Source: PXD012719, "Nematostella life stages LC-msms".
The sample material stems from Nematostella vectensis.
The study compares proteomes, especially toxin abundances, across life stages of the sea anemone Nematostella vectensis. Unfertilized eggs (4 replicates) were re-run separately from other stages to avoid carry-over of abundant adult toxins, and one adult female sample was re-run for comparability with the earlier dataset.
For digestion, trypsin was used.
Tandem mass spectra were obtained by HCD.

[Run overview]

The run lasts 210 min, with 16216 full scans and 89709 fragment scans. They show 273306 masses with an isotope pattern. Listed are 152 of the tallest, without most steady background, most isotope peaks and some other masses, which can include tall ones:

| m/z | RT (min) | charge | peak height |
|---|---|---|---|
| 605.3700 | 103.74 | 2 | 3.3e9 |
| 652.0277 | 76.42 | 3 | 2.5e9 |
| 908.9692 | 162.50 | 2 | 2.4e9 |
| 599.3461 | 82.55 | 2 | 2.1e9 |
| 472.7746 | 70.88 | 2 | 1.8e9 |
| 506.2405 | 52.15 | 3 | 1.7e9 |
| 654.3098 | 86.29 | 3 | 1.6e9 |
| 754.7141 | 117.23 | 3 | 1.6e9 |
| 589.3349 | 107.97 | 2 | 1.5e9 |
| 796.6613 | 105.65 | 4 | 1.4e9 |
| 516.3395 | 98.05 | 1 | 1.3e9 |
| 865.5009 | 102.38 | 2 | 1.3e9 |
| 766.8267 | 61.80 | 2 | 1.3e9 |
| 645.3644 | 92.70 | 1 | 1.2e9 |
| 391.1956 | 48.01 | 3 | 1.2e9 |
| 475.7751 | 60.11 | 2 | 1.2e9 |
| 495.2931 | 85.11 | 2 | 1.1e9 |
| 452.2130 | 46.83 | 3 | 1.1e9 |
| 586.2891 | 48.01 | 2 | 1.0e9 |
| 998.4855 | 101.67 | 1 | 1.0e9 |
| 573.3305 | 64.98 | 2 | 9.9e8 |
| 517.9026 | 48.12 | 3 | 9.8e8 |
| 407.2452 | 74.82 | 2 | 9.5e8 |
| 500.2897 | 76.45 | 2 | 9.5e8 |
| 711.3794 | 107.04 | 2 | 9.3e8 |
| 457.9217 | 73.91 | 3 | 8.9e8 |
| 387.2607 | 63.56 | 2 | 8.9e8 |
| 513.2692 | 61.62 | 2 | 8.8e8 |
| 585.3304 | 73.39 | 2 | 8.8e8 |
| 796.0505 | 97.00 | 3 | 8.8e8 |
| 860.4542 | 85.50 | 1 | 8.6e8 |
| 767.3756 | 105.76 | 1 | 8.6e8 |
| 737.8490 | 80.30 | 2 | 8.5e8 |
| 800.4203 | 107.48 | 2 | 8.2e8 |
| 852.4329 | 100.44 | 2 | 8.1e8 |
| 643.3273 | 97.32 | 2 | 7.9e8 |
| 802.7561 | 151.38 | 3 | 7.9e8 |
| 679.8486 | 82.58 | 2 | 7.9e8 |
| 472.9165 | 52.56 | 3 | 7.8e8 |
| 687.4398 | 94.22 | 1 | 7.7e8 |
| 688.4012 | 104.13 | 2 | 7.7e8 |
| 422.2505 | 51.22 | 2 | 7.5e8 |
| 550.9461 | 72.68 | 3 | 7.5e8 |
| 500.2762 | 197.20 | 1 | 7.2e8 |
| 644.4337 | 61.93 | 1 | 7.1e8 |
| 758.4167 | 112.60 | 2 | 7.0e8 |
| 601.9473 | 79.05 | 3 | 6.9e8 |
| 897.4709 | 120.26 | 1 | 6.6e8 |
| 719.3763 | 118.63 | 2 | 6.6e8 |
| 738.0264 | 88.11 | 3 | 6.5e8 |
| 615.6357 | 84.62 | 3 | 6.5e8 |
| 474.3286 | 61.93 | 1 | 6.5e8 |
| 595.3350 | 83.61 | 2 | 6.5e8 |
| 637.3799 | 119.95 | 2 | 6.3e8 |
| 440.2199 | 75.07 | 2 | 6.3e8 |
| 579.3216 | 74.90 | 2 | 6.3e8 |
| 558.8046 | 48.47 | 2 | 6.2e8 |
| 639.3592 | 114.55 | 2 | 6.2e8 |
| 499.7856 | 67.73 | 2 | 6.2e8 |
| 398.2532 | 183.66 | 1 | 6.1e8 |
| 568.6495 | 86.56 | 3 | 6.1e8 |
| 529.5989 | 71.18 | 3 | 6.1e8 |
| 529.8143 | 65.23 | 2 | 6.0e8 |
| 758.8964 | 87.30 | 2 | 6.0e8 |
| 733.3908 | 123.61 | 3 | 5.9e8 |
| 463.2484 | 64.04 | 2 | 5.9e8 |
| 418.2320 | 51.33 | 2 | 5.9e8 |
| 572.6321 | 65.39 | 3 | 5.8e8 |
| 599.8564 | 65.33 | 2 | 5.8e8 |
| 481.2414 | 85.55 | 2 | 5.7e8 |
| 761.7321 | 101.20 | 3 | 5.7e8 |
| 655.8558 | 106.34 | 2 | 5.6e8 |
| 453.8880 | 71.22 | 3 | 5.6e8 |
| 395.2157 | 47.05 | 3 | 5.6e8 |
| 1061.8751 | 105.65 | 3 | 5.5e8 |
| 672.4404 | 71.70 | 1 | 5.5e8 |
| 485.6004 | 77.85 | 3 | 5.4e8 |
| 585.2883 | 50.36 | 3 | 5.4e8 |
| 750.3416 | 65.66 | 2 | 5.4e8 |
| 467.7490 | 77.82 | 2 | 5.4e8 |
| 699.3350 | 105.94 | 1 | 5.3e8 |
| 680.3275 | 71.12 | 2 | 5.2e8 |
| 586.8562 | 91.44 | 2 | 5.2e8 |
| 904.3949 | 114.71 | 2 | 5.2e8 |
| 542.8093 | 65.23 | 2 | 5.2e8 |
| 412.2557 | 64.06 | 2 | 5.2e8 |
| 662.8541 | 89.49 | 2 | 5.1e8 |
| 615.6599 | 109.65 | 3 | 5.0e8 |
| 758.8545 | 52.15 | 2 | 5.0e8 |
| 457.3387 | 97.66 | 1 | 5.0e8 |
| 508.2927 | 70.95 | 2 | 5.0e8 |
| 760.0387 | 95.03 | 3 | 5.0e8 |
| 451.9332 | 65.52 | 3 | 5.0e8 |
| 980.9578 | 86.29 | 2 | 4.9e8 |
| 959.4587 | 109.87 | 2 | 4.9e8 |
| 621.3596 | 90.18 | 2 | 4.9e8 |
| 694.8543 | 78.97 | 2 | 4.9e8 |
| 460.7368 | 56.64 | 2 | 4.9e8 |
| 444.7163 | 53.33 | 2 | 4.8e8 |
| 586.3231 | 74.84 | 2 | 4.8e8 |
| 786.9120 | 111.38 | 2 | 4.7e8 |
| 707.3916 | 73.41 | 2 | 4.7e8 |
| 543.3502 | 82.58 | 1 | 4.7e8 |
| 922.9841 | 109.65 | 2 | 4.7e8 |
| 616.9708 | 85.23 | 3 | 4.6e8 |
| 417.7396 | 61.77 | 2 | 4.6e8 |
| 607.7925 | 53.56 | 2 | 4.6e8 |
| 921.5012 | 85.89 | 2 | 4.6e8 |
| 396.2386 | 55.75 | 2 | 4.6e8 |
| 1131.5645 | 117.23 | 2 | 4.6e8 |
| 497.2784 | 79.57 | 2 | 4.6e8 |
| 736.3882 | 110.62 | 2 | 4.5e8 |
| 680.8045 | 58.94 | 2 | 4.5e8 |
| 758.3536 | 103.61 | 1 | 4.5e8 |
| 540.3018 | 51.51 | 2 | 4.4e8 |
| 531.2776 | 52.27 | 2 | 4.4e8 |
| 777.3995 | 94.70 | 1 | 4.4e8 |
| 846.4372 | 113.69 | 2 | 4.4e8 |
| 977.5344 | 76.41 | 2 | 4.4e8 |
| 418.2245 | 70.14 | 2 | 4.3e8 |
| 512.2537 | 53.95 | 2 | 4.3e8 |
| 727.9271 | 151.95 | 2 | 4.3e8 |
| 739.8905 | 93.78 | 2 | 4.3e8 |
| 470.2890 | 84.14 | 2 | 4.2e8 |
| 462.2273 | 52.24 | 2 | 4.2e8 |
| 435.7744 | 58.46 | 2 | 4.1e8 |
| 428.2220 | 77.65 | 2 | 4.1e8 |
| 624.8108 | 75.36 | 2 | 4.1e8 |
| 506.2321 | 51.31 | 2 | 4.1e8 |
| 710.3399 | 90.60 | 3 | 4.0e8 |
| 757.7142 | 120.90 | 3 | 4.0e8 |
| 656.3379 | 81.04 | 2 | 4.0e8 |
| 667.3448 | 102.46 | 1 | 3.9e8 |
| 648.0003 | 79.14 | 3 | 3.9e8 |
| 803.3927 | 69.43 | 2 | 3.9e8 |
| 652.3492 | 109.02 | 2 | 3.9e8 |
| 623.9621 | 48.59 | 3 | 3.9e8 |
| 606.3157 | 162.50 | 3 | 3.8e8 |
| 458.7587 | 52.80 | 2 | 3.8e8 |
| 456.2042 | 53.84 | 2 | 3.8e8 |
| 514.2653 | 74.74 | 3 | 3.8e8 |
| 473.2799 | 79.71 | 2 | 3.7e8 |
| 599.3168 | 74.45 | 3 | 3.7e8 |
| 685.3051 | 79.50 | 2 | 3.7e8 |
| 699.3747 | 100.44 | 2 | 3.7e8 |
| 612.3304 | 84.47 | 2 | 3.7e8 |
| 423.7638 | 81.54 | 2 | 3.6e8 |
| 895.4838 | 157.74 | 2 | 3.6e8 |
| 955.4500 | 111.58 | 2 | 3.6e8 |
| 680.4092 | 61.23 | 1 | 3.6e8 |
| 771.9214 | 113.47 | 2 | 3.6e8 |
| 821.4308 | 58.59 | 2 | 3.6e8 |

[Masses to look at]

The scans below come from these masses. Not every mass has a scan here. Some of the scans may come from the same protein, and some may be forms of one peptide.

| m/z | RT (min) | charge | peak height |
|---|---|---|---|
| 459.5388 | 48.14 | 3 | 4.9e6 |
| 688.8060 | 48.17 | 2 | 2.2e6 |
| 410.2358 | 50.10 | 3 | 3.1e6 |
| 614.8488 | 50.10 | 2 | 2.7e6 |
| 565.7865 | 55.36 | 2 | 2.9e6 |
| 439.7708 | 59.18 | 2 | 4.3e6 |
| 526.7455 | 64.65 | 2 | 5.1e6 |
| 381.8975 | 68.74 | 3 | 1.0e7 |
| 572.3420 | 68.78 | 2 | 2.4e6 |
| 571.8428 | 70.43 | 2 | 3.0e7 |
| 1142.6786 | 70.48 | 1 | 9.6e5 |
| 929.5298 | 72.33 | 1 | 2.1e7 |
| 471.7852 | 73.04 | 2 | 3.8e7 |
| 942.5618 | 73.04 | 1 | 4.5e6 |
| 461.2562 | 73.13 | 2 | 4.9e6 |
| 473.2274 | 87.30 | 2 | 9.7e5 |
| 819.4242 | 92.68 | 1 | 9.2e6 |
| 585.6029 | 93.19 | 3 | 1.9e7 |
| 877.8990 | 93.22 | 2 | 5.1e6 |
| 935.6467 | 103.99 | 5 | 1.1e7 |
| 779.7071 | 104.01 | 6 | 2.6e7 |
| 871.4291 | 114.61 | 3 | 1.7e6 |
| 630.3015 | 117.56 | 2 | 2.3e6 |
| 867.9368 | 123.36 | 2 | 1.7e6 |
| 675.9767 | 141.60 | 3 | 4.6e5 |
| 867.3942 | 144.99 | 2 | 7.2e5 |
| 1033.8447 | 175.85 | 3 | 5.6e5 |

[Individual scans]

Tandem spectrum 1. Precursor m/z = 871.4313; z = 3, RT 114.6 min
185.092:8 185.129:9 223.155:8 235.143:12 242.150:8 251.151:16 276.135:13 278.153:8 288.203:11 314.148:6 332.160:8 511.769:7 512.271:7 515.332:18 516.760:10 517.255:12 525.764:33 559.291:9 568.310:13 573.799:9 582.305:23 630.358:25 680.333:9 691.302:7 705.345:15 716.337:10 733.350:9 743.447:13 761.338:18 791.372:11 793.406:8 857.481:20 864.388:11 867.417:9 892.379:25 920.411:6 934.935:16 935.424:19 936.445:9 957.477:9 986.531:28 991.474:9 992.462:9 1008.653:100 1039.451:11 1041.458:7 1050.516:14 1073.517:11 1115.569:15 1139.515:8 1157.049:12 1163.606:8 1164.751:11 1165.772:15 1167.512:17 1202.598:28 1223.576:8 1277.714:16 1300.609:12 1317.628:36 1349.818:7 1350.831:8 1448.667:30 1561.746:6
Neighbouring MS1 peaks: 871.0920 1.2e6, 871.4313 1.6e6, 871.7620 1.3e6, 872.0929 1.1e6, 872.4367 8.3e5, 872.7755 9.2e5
Top hit: HLDKGELQEIMDSEENLDNILR via the M+1 peak (confidence 99%)
Source protein: VPS37 C-terminal domain-containing protein (NEMVEDRAFT_v1g233669, A7SWG3)
Identified fragments:
a2 223.155
int LQ 242.150
b2 251.151
y2 288.203
b6-NH3^2 332.160
y4 515.332
b9-H2O^2 516.760
b9-NH3^2 517.255
b9^2 525.764
b10-NH3^2 573.799
b10^2 582.305
y5 630.358
b6 680.333
b12^2 705.345
y12-NH3^2 716.337
y6 743.447
b7 793.406
y7 857.481
b16^2 934.935
y16-H2O^2 957.477
y8 986.531
b17^2 991.474
b9 1050.516
y9 1115.569
b10 1163.606
y10 1202.598
y11-NH3 1300.609
y11 1317.628
y12 1448.667
y13 1561.746

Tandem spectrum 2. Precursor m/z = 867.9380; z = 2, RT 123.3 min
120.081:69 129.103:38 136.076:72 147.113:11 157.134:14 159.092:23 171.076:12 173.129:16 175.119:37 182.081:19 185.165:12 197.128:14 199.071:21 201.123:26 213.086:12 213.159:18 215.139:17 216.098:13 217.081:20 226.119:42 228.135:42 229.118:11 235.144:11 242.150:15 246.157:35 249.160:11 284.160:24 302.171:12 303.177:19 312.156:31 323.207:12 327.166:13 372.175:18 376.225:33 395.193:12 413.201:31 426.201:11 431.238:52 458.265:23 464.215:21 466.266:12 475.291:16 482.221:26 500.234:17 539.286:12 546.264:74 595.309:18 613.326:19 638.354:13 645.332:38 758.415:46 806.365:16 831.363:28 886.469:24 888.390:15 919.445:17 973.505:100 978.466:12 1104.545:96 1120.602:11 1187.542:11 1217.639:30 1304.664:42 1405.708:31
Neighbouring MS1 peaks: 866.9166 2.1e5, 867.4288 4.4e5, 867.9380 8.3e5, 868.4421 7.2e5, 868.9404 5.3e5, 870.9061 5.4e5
Top hit: ESITSLMSQLVDQQR (confidence 99%)
Source protein: E3 ubiquitin-protein ligase LRSAM1 (NEMVEDRAFT_v1g241634, A7RYU6)
Identified fragments:
int SI-CO 173.129
y1 175.119
int LV-CO 185.165
int IT-H2O 197.128
b2-H2O 199.071
int SI 201.123
int LV 213.159
int IT 215.139
int SQ 216.098
b2 217.081
int QL 242.150
a3 302.171
y2 303.177
b3-H2O 312.156
b4-H2O 413.201
y3 431.238
b5-H2O 500.234
y4 546.264
b6-H2O 613.326
y5 645.332
y6 758.415
y7 886.469
y8 973.505
y9 1104.545
y10 1217.639
y12 1405.708
Likely also present: GAVLDLAWNPFDDHMIATGSEDAR [z=3] - b3 228.135, y2 246.157, y8 806.365, y9 919.445, y11 1187.542

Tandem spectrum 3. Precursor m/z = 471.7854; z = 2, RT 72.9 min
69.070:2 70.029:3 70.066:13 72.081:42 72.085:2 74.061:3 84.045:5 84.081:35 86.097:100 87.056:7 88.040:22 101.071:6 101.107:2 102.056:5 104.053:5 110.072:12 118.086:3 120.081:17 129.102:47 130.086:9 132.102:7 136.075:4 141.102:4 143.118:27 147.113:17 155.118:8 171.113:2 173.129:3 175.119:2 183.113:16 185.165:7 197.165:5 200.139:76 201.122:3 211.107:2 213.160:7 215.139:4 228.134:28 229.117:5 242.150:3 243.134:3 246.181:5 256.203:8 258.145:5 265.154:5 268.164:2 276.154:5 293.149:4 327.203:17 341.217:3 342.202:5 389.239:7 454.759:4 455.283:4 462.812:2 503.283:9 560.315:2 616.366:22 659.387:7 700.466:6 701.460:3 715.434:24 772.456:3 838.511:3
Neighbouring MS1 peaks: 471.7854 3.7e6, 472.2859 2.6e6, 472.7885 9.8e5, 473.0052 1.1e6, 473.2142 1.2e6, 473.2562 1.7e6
Top hit: NLVLNLEK (confidence 99%)
Source protein: Nuclear migration protein nudC (NEMVEDRAFT_v1g161193, A7RPB6)
Identified fragments:
immonium V 72.081
immonium E-H2O 84.045
immonium K-NH3 84.081
immonium L/I 86.097
a1 87.056
immonium K 101.107
immonium E 102.056
y1-H2O 129.102
y1-NH3 130.086
y1 147.113
int LV-CO 185.165
a2 200.139
b2-NH3 211.107
int LV 213.160
int LE-CO 215.139
b2 228.134
int LE 243.134
y2-H2O 258.145
y2 276.154
b3 327.203
int LNL 341.217
y3 389.239
y4 503.283
y5 616.366
y6 715.434

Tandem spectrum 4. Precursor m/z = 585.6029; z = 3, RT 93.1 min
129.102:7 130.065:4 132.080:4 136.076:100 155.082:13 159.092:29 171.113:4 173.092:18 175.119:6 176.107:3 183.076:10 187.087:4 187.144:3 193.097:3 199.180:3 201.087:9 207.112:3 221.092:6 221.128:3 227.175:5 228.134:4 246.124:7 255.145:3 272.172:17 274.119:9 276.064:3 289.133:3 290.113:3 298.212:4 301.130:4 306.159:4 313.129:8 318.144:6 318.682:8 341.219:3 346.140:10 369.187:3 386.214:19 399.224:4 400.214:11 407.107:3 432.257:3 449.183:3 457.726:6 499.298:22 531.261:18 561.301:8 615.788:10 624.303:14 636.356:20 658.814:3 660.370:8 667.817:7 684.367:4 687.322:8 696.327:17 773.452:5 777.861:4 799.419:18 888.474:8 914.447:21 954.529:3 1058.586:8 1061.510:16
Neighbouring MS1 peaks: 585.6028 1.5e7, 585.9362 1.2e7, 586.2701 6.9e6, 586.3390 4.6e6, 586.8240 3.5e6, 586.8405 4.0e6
Top hit: EAYGSWFDYHLNPR (confidence 99%)
Source protein: Phospholipase B-like (NEMVEDRAFT_v1g167825, A7S8R6)
Identified fragments:
immonium Y 136.076
immonium W 159.092
a2 173.092
y1 175.119
b2-H2O 183.076
int YG-CO 193.097
b2 201.087
int YG 221.092
int LN 228.134
int SW-CO 246.124
y2-NH3 255.145
y2 272.172
int SW 274.119
int YH 301.130
y5^2 318.682
b3-H2O 346.140
y3-NH3 369.187
y3 386.214
y6^2 400.214
int WFD 449.183
y7^2 457.726
y4 499.298
y8^2 531.261
y9-NH3^2 615.788
y9^2 624.303
y5 636.356
y10-H2O^2 658.814
y10^2 667.817
y11-H2O^2 687.322
y11^2 696.327
y12^2 777.861
y6 799.419
y7 914.447
y8 1061.510

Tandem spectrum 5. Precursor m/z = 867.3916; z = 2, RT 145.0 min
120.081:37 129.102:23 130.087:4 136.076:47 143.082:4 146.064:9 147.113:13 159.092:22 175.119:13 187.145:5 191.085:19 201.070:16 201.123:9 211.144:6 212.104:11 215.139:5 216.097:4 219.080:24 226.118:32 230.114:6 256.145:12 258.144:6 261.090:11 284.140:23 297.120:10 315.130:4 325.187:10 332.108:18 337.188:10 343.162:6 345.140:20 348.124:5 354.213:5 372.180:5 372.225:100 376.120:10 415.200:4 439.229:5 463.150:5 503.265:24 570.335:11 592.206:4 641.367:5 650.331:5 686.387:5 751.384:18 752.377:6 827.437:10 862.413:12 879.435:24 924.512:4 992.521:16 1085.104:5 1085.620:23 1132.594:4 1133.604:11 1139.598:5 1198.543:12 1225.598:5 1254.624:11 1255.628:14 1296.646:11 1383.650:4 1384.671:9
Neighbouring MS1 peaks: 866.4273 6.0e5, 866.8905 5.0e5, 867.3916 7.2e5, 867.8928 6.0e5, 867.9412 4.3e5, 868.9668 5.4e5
Top hit: MSMEDFIQTFMPQK via the M+1 peak (confidence 99%)
Source protein: VPS37 C-terminal domain-containing protein (NEMVEDRAFT_v1g233669, A7SWG3)
Identified fragments:
immonium F 120.081
y1-H2O 129.102
y1-NH3 130.087
y1 147.113
a2 191.085
b2-H2O 201.070
int QT-H2O 212.104
b2 219.080
int PQ 226.118
int QT 230.114
y2-NH3 258.144
int ME 261.090
b3-H2O 332.108
int SME 348.124
y3-H2O 354.213
y3 372.225
int MED 376.120
int SMED 463.150
y4 503.265
y5 650.331
y6 751.384
y7-NH3 862.413
y7 879.435
y8 992.521
y9 1139.598
y10 1254.624
y10 13C 1255.628
y11 1383.650

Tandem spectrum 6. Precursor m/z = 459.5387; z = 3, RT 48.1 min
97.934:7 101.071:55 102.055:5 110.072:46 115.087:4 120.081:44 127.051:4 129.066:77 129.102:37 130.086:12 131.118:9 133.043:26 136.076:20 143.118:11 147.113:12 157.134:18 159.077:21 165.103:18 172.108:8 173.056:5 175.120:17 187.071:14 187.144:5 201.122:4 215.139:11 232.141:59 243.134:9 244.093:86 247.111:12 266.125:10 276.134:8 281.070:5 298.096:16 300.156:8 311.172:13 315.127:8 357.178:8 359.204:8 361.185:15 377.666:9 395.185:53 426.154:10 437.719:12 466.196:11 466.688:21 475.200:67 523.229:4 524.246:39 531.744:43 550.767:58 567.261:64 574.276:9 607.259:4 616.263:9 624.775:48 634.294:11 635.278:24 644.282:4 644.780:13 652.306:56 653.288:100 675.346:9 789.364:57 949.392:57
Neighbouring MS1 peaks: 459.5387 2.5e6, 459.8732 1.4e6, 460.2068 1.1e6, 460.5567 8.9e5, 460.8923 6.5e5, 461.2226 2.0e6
Top hit: AGDALC[Carbamidomethyl]HQYEGR (confidence 99%)
Source protein: Uncharacterized protein (NEMVEDRAFT_v1g245328, A7SHL9)
Identified fragments:
a2 101.071
immonium E 102.055
immonium H 110.072
b2 129.066
immonium C(cam) 133.043
immonium Y 136.076
int DA-CO 159.077
int GD 173.056
y1 175.120
int DA 187.071
y2 232.141
b3 244.093
int HQ 266.125
int C[Carbamidomethyl]H 298.096
int DAL 300.156
b4 315.127
int GDAL 357.178
y3 361.185
y6^2 395.185
int C[Carbamidomethyl]HQ 426.154
y7-H2O^2 466.196
y7-NH3^2 466.688
y7^2 475.200
y8-NH3^2 523.229
y4 524.246
y8^2 531.744
y9^2 567.261
y10-NH3^2 616.263
y10^2 624.775
y5-H2O 634.294
y5-NH3 635.278
y11-H2O^2 644.282
y5 652.306
y11^2 653.288
y6 789.364
y7 949.392

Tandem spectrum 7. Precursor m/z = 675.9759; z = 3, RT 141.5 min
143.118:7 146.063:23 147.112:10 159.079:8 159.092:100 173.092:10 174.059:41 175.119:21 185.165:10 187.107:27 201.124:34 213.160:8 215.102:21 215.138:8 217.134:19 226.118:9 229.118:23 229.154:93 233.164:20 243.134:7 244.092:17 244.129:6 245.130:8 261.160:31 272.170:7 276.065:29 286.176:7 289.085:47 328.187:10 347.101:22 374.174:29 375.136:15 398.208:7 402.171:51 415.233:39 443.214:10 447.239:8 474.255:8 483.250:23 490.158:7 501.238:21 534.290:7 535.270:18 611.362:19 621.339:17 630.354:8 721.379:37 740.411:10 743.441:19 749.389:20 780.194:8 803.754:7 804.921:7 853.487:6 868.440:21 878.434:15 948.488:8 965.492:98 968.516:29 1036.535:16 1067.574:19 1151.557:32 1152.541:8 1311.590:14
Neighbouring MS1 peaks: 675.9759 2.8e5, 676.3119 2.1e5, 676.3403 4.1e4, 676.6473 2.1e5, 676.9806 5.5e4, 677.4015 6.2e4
Top hit: [Acetyl]-MDLVDVC[Carbamidomethyl]DAPFSVSDSVK (confidence 99%)
Source protein: Uncharacterized protein (NEMVEDRAFT_v1g245328, A7SHL9)
Identified fragments:
a1 146.063
y1 147.112
b1 174.059
int LV-CO 185.165
int SV 187.107
int DL-CO 201.124
int LV 213.160
int VD 215.102
int PF-CO 217.134
int DL 229.118
y2-NH3 229.154
int PF 245.130
int C[Carbamidomethyl]D 276.065
b2 289.085
int DLV 328.187
int C[Carbamidomethyl]DA 347.101
a3 374.174
int DVC[Carbamidomethyl] 375.136
b3 402.171
int DLVD 443.214
y9^2 483.250
int DVC[Carbamidomethyl]D 490.158
b4 501.238
y5 535.270
y7 721.379
y8 868.440
y9 965.492
y10 1036.535
y11 1151.557
y12 1311.590

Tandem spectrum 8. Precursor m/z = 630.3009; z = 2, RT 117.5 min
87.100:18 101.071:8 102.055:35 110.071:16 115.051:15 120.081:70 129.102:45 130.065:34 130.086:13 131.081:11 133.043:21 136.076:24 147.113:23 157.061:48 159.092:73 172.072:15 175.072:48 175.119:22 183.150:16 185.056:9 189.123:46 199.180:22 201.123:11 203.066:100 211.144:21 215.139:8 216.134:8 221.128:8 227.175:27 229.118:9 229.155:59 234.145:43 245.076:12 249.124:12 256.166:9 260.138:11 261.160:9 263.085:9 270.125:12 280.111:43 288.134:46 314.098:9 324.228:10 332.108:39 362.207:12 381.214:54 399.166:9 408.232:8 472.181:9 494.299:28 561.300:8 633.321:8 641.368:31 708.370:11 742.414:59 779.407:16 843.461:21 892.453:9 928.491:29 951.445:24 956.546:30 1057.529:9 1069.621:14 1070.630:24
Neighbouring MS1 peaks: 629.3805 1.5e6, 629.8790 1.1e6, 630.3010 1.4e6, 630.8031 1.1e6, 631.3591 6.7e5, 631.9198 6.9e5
Top hit: SDEWTFLFSK (confidence 99%)
Source protein: Phospholipase B-like (NEMVEDRAFT_v1g167825, A7S8R6)
Identified fragments:
immonium E 102.055
immonium F 120.081
y1-H2O 129.102
y1-NH3 130.086
y1 147.113
immonium W 159.092
a2 175.072
b2-H2O 185.056
b2 203.066
y2-H2O 216.134
int TF-CO 221.128
y2 234.145
int DE 245.076
int TF 249.124
int WT-CO 260.138
int FL 261.160
int WT-H2O 270.125
int WT 288.134
b3-H2O 314.098
b3 332.108
int TFL 362.207
y3 381.214
y4 494.299
y5 641.368
y6 742.414
y7 928.491
y8 1057.529

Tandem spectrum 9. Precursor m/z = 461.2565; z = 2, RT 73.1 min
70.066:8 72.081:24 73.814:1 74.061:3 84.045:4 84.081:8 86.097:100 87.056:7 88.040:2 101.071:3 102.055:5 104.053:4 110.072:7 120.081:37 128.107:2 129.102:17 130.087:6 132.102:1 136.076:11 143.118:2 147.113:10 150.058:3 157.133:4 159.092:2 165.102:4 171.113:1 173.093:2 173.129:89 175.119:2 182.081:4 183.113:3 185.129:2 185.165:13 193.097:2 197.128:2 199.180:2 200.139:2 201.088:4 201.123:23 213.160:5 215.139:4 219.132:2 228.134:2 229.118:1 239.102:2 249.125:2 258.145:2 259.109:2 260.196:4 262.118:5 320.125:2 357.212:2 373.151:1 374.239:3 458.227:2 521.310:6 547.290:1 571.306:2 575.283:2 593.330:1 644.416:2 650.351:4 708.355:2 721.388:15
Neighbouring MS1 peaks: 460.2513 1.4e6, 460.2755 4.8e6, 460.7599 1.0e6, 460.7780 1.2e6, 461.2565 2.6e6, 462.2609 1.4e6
Top hit: SLAEFNLK (confidence 99%)
Source protein: VPS37 C-terminal domain-containing protein (NEMVEDRAFT_v1g233669, A7SWG3)
Identified fragments:
immonium E-H2O 84.045
immonium K-NH3 84.081
immonium L/I 86.097
immonium N 87.056
immonium E 102.055
immonium F 120.081
y1-H2O 129.102
y1-NH3 130.087
y1 147.113
int LA-CO 157.133
int AE-CO 173.093
a2 173.129
b2-H2O 183.113
int LA 185.129
int NL-CO 200.139
int AE 201.088
b2 201.123
int NL 228.134
y2 260.196
int FN 262.118
y3-NH3 357.212
y3 374.239
y4 521.310
y5 650.351
y6 721.388

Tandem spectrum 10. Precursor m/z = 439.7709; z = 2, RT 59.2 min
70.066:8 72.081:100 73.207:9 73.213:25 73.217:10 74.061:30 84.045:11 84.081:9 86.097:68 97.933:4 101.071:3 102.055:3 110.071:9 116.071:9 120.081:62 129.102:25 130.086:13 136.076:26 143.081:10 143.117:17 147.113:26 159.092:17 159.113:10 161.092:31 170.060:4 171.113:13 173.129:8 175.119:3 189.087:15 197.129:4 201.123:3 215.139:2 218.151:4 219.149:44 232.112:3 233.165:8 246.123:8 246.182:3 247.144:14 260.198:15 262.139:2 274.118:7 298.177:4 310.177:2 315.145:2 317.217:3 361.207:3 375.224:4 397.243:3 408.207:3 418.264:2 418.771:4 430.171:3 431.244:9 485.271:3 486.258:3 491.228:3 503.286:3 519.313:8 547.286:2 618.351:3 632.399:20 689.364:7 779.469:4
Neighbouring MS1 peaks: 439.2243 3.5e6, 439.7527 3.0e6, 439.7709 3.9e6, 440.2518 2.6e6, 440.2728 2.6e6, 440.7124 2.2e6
Top hit: VFITTVAK (confidence 99%)
Source protein: Uncharacterized protein (NEMVEDRAFT_v1g245328, A7SHL9)
Identified fragments:
immonium V 72.081
immonium T 74.061
immonium K-NH3 84.081
immonium L/I 86.097
immonium F 120.081
y1-H2O 129.102
y1-NH3 130.086
int VA-CO 143.117
y1 147.113
int VA 171.113
int IT-H2O 197.129
y2-NH3 201.123
int IT 215.139
y2 218.151
a2 219.149
b2 247.144
y3 317.217
y4 418.264
y5 519.313
y6 632.399
y7 779.469

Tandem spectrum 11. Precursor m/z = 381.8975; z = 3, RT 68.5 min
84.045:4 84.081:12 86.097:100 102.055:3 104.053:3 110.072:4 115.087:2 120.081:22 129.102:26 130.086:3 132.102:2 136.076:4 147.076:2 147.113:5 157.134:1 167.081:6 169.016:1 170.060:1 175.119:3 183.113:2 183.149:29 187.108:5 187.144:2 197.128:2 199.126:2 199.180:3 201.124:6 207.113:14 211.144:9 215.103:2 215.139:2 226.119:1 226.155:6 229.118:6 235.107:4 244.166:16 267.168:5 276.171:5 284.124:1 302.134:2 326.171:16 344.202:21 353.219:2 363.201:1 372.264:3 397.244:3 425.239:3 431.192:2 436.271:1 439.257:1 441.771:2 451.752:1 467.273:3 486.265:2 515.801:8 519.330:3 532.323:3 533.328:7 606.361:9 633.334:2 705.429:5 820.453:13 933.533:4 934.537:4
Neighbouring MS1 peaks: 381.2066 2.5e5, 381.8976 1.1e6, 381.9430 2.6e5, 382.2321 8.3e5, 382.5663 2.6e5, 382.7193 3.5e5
Top hit: IPLDVSFKPK (confidence 99%)
Source protein: Nuclear migration protein nudC (NEMVEDRAFT_v1g161193, A7RPB6)
Identified fragments:
immonium K-NH3 84.081
immonium L/I 86.097
immonium F 120.081
y1-H2O 129.102
y1-NH3 130.086
y1 147.113
a2 183.149
int VS 187.108
int LD-CO 201.124
int SF-CO 207.113
b2 211.144
int DV 215.103
y2-H2O 226.155
int LD 229.118
int SF 235.107
y2 244.166
int FK 276.171
int DVS-H2O 284.124
int DVS 302.134
int PLD 326.171
y9^3 344.202
y6^2 353.219
int SFK 363.201
y3 372.264
int PLDV 425.239
b4 439.257
y8^2 467.273
y9^2 515.801
y4 519.330
y5 606.361
y6 705.429
y7 820.453
y8 933.533
y8 13C 934.537

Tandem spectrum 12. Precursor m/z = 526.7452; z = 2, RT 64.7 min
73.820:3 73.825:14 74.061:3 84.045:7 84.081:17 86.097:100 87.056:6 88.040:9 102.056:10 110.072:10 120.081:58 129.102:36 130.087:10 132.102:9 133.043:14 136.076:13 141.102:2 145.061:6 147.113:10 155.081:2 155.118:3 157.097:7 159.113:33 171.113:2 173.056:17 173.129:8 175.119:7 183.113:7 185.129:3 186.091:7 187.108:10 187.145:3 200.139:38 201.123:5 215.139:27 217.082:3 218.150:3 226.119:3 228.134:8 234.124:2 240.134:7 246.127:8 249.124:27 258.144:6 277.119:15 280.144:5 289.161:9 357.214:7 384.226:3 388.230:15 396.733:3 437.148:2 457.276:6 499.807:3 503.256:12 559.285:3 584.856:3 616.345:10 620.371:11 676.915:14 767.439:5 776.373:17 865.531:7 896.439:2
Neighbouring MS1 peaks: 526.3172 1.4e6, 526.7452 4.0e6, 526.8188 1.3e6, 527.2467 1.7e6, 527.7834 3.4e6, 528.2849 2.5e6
Top hit: FEC[Carbamidomethyl]LDVGGR (confidence 99%)
Source protein: Uncharacterized protein (NEMVEDRAFT_v1g244314, A7SCK3)
Identified fragments:
immonium E-H2O 84.045
immonium L/I 86.097
immonium D 88.040
immonium E 102.056
immonium F 120.081
immonium C(cam) 133.043
y1 175.119
a2 249.124
b2 277.119
y3 289.161
y4 388.230
b3 437.148
y5 503.256
y6 616.345
y7 776.373

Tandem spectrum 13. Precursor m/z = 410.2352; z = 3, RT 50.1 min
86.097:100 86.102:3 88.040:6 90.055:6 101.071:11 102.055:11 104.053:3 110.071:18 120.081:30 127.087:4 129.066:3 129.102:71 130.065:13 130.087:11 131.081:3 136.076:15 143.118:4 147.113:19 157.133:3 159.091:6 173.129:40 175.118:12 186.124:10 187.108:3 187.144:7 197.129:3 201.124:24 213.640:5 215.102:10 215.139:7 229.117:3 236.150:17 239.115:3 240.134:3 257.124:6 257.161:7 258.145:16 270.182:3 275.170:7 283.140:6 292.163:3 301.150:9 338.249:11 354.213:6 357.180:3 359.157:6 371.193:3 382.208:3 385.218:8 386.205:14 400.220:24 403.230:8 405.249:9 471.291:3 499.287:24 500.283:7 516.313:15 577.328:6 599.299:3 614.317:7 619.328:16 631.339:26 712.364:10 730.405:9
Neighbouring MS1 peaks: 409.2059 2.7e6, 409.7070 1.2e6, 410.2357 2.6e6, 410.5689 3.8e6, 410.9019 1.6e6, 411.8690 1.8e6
Top hit: GKDVVVDIQQK (confidence 99%)
Source protein: Nuclear migration protein nudC (NEMVEDRAFT_v1g161193, A7RPB6)
Identified fragments:
immonium L/I 86.097
immonium D 88.040
immonium Q 101.071
y1-H2O 129.102
y1-NH3 130.087
y1 147.113
b2 186.124
int DV-CO 187.108
int DI-CO 201.124
int DV 215.102
int DI 229.117
int QQ 257.124
y2-H2O 257.161
y2-NH3 258.145
y2 275.170
b3-H2O 283.140
b3 301.150
b4-H2O 382.208
y3-H2O 385.218
y3-NH3 386.205
b4 400.220
y3 403.230
a5 471.291
b5 499.287
y4 516.313
y10-H2O^2 577.328
y5-NH3 614.317
y5 631.339
y6 730.405

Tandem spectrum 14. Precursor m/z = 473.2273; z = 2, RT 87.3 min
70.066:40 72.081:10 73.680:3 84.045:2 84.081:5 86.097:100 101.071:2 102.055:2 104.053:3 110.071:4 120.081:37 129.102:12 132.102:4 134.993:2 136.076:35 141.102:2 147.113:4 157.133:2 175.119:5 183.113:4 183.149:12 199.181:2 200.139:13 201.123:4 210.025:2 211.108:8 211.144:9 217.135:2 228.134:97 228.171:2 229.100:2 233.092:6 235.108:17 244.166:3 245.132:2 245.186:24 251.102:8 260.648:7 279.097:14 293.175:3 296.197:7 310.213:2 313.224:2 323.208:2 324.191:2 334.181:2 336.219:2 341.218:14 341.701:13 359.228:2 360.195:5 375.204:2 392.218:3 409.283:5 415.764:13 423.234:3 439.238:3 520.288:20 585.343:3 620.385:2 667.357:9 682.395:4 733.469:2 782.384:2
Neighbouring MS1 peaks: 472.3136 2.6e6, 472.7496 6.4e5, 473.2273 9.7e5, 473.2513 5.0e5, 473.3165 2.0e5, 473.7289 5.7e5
Top hit: YDFPFTR (confidence 70%); or other (confidence 30%)
Source protein: Phospholipase B-like (NEMVEDRAFT_v1g167825, A7S8R6), if the peptide is right
Identified fragments:
immonium P 70.066
immonium F 120.081
immonium Y 136.076
y1 175.119
a2 251.102
y4^2 260.648
b2 279.097
y5^2 334.181
y3 423.234
y4 520.288
y5 667.357
y6 782.384

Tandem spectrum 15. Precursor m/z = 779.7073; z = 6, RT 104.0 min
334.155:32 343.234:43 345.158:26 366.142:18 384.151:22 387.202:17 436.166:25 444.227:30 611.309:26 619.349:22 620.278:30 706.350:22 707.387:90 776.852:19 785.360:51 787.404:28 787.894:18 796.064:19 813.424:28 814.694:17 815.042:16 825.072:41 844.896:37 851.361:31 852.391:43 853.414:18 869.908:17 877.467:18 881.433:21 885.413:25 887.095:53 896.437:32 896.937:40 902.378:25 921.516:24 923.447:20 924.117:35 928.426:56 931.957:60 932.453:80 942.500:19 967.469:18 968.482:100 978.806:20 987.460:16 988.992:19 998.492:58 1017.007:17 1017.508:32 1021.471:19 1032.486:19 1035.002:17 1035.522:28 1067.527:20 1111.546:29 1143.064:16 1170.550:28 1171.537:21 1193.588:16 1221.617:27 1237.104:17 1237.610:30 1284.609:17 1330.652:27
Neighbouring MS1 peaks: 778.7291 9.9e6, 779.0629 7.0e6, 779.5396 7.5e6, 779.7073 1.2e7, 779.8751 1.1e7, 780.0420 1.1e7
Top hit: FQC[Carbamidomethyl]IAVSGPTHDQQPAFQWSTSEWEKPLGHPDKFDFEPVK via the M+2 peak (confidence 85%); or other (confidence 15%)
Source protein: Phospholipase B-like (NEMVEDRAFT_v1g167825, A7S8R6)
Identified fragments:
y3 343.234
int C[Carbamidomethyl]IA 345.158
b3 436.166
int WEK 444.227
y10^2 611.309
y5 619.349
b5 620.278
b14-NH3^2 776.852
b14^2 785.360
y20^3 796.064
y14^2 813.424
y21^3 825.072
y15^2 877.467
y7 881.433
y22^3 887.095
y24^3 978.806
y19^2 1143.064
y20^2 1193.588
y10 1221.617
y21^2 1237.104
y21^2 13C 1237.610

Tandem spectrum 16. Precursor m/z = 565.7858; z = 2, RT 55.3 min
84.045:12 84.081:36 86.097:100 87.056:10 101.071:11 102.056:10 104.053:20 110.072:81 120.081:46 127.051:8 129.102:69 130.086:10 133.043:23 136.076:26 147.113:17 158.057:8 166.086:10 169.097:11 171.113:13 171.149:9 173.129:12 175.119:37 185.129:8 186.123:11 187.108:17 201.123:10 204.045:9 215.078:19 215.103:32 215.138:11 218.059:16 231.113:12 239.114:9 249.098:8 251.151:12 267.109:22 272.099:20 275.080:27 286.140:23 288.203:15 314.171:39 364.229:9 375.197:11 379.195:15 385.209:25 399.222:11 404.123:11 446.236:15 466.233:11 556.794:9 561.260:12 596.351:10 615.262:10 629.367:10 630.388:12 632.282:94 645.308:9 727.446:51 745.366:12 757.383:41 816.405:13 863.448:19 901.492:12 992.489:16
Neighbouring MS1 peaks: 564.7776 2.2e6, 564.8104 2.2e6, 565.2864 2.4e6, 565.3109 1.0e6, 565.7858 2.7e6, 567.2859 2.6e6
Top hit: C[Carbamidomethyl]GGEPTVAALR (confidence 99%)
Source protein: Uncharacterized protein (NEMVEDRAFT_v1g244314, A7SCK3)
Identified fragments:
immonium E-H2O 84.045
immonium L/I 86.097
immonium E 102.056
a1 133.043
y1 175.119
b2 218.059
b3 275.080
y2 288.203
y7^2 364.229
b4 404.123
y6 630.388
y7 727.446

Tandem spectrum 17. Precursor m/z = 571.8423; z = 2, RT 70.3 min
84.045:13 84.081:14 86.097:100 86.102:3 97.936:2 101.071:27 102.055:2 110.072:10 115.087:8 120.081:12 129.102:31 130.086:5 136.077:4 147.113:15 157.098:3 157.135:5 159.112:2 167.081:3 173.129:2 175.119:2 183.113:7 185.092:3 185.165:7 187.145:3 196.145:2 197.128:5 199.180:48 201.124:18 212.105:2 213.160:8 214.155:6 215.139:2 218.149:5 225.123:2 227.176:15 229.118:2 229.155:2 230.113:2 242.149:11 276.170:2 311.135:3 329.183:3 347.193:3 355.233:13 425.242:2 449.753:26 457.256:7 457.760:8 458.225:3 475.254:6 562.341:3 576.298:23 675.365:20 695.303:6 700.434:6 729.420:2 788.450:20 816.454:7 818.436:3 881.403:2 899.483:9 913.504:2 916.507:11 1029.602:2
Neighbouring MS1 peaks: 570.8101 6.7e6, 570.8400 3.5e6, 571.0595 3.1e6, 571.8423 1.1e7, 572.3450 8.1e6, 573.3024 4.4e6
Top hit: LLQLVTQEAK (confidence 99%)
Source protein: Uncharacterized protein (NEMVEDRAFT_v1g245328, A7SHL9)
Identified fragments:
immonium E-H2O 84.045
immonium K-NH3 84.081
immonium L/I 86.097
immonium Q 101.071
immonium E 102.055
y1-H2O 129.102
y1-NH3 130.086
y1 147.113
int LV-CO 185.165
a2 199.180
y2-NH3 201.124
int TQ-H2O 212.105
int LV 213.160
int LQ-CO 214.155
y2 218.149
b2 227.176
int TQ 230.113
int LQ 242.149
y3-H2O 329.183
y3 347.193
b3 355.233
y8-H2O^2 449.753
y4-NH3 458.225
y4 475.254
y5 576.298
y6 675.365
y7 788.450
y8-NH3 899.483
y8 916.507
y9 1029.602

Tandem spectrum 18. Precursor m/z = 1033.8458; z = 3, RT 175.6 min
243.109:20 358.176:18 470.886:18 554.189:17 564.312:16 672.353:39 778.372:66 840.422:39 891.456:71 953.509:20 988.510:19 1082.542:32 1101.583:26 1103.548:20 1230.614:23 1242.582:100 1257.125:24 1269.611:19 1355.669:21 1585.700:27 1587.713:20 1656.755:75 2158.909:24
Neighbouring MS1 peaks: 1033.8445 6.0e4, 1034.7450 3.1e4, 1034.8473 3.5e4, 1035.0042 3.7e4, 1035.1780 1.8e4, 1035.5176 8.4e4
Top hit: IPVEHSDLPINQVADDIC[Carbamidomethyl]ELFEEFLR via the M+1 peak (confidence 99%)
Source protein: Uncharacterized protein (NEMVEDRAFT_v1g245328, A7SHL9)
Identified fragments:
int NQ 243.109
y4 564.312
b12^2 672.353
b7 778.372
y6 840.422
b8 891.456
y7 953.509
b9 988.510
y8 1082.542
b10 1101.583
y9 1242.582
y10 1355.669
y13 1656.755

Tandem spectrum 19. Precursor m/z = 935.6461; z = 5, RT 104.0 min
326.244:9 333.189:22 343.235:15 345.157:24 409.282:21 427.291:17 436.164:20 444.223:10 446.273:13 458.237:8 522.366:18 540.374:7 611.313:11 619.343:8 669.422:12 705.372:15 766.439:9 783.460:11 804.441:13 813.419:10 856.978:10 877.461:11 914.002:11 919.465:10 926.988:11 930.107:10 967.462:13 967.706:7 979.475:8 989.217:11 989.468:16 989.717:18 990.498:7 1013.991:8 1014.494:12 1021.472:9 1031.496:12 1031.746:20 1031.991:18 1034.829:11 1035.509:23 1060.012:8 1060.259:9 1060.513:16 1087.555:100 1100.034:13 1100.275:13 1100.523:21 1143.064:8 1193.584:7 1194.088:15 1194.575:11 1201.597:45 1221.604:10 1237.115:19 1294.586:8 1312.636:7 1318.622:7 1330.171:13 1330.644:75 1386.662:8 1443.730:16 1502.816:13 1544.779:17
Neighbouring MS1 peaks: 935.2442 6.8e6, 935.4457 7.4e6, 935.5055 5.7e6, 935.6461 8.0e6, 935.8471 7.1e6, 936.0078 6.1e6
Top hit: FQC[Carbamidomethyl]IAVSGPTHDQQPAFQWSTSEWEKPLGHPDKFDFEPVK via the M+3 peak (confidence 55%); or FQC[Carbamidomethyl]IAVSGPTHDQQ[Deamidated]PAFQWSTSEWEKPLGHPDKFDFEPVK via the M+2 peak (confidence 10%); or FQC[Carbamidomethyl]IAVSGPTHDQ[Deamidated]QPAFQWSTSEWEKPLGHPDKFDFEPVK via the M+2 peak (confidence 10%); or FQC[Carbamidomethyl]IAVSGPTHDQQPAFQ[Deamidated]WSTSEWEKPLGHPDKFDFEPVK via the M+2 peak (confidence 10%)
Either deamidation, or the instrument picked a heavier isotope.
Source protein: Phospholipase B-like (NEMVEDRAFT_v1g167825, A7S8R6)
Identified fragments under the best match:
y3 343.235
b3 436.164
y10^2 611.313
y5 619.343
y14^2 813.419
y15^2 877.461
y26^3 1034.829
y19^2 1143.064
y20^2 1193.584
y20^2 13C 1194.088
y10 1221.604
y21^2 1237.115
y22^2 1330.171

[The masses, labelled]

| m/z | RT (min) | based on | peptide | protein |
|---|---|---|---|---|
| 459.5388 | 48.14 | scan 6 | AGDALC[Carbamidomethyl]HQYEGR | Uncharacterized protein (A7SHL9) |
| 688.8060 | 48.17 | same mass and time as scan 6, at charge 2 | AGDALC[Carbamidomethyl]HQYEGR | Uncharacterized protein (A7SHL9) |
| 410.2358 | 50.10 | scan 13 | GKDVVVDIQQK | Nuclear migration protein nudC (A7RPB6) |
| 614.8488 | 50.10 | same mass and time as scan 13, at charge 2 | GKDVVVDIQQK | Nuclear migration protein nudC (A7RPB6) |
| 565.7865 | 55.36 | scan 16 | C[Carbamidomethyl]GGEPTVAALR | Uncharacterized protein (A7SCK3) |
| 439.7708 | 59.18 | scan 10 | VFITTVAK | Uncharacterized protein (A7SHL9) |
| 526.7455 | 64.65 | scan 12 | FEC[Carbamidomethyl]LDVGGR | Uncharacterized protein (A7SCK3) |
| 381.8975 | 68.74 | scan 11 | IPLDVSFKPK | Nuclear migration protein nudC (A7RPB6) |
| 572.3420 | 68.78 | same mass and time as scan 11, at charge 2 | IPLDVSFKPK | Nuclear migration protein nudC (A7RPB6) |
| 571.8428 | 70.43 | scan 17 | LLQLVTQEAK | Uncharacterized protein (A7SHL9) |
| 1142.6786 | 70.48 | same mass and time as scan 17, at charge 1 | LLQLVTQEAK | Uncharacterized protein (A7SHL9) |
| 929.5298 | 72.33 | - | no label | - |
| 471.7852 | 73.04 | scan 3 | NLVLNLEK | Nuclear migration protein nudC (A7RPB6) |
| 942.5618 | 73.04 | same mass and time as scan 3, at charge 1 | NLVLNLEK | Nuclear migration protein nudC (A7RPB6) |
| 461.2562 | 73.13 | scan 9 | SLAEFNLK | VPS37 C-terminal domain-containing protein (A7SWG3) |
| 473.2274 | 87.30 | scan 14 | YDFPFTR (uncertain) | Phospholipase B-like (A7S8R6), if the peptide is right |
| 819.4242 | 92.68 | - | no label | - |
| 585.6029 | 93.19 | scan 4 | EAYGSWFDYHLNPR | Phospholipase B-like (A7S8R6) |
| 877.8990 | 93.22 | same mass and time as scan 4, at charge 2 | EAYGSWFDYHLNPR | Phospholipase B-like (A7S8R6) |
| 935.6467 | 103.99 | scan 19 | FQC[Carbamidomethyl]IAVSGPTHDQQPAFQWSTSEWEKPLGHPDKFDFEPVK via the M+3 peak (uncertain) | Phospholipase B-like (A7S8R6) |
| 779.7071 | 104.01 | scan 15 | FQC[Carbamidomethyl]IAVSGPTHDQQPAFQWSTSEWEKPLGHPDKFDFEPVK via the M+2 peak | Phospholipase B-like (A7S8R6) |
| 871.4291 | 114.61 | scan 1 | HLDKGELQEIMDSEENLDNILR via the M+1 peak | VPS37 C-terminal domain-containing protein (A7SWG3) |
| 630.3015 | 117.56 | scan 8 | SDEWTFLFSK | Phospholipase B-like (A7S8R6) |
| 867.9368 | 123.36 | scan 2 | ESITSLMSQLVDQQR | E3 ubiquitin-protein ligase LRSAM1 (A7RYU6) |
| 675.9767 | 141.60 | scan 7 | [Acetyl]-MDLVDVC[Carbamidomethyl]DAPFSVSDSVK | Uncharacterized protein (A7SHL9) |
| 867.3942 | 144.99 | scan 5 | MSMEDFIQTFMPQK via the M+1 peak | VPS37 C-terminal domain-containing protein (A7SWG3) |
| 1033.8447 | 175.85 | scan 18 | IPVEHSDLPINQVADDIC[Carbamidomethyl]ELFEEFLR via the M+1 peak | Uncharacterized protein (A7SHL9) |

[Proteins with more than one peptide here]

- Scans 1, 5 and 9: 3 peptides of VPS37 C-terminal domain-containing protein (NEMVEDRAFT_v1g233669, A7SWG3). These scans cover residues 27-48, 69-76 and 148-161 of its 190 residues.
- Scans 3, 11 and 13: 3 peptides of Nuclear migration protein nudC (NEMVEDRAFT_v1g161193, A7RPB6). These scans cover residues 170-190 and 224-231 of its 315 residues.
- Scans 4, 8, 15 and 19: 3 peptides of Phospholipase B-like (NEMVEDRAFT_v1g167825, A7S8R6). These scans cover residues 288-297, 373-386 and 465-504 of its 511 residues. Scan 14 may belong here too.
- Scans 6, 7, 10, 17 and 18: 5 peptides of Uncharacterized protein (NEMVEDRAFT_v1g245328, A7SHL9). These scans cover residues 1-44, 134-145, 153-162 and 187-194 of its 237 residues.
- Scans 12 and 16: 2 peptides of Uncharacterized protein (NEMVEDRAFT_v1g244314, A7SCK3). These scans cover residues 94-104 and 276-284 of its 320 residues.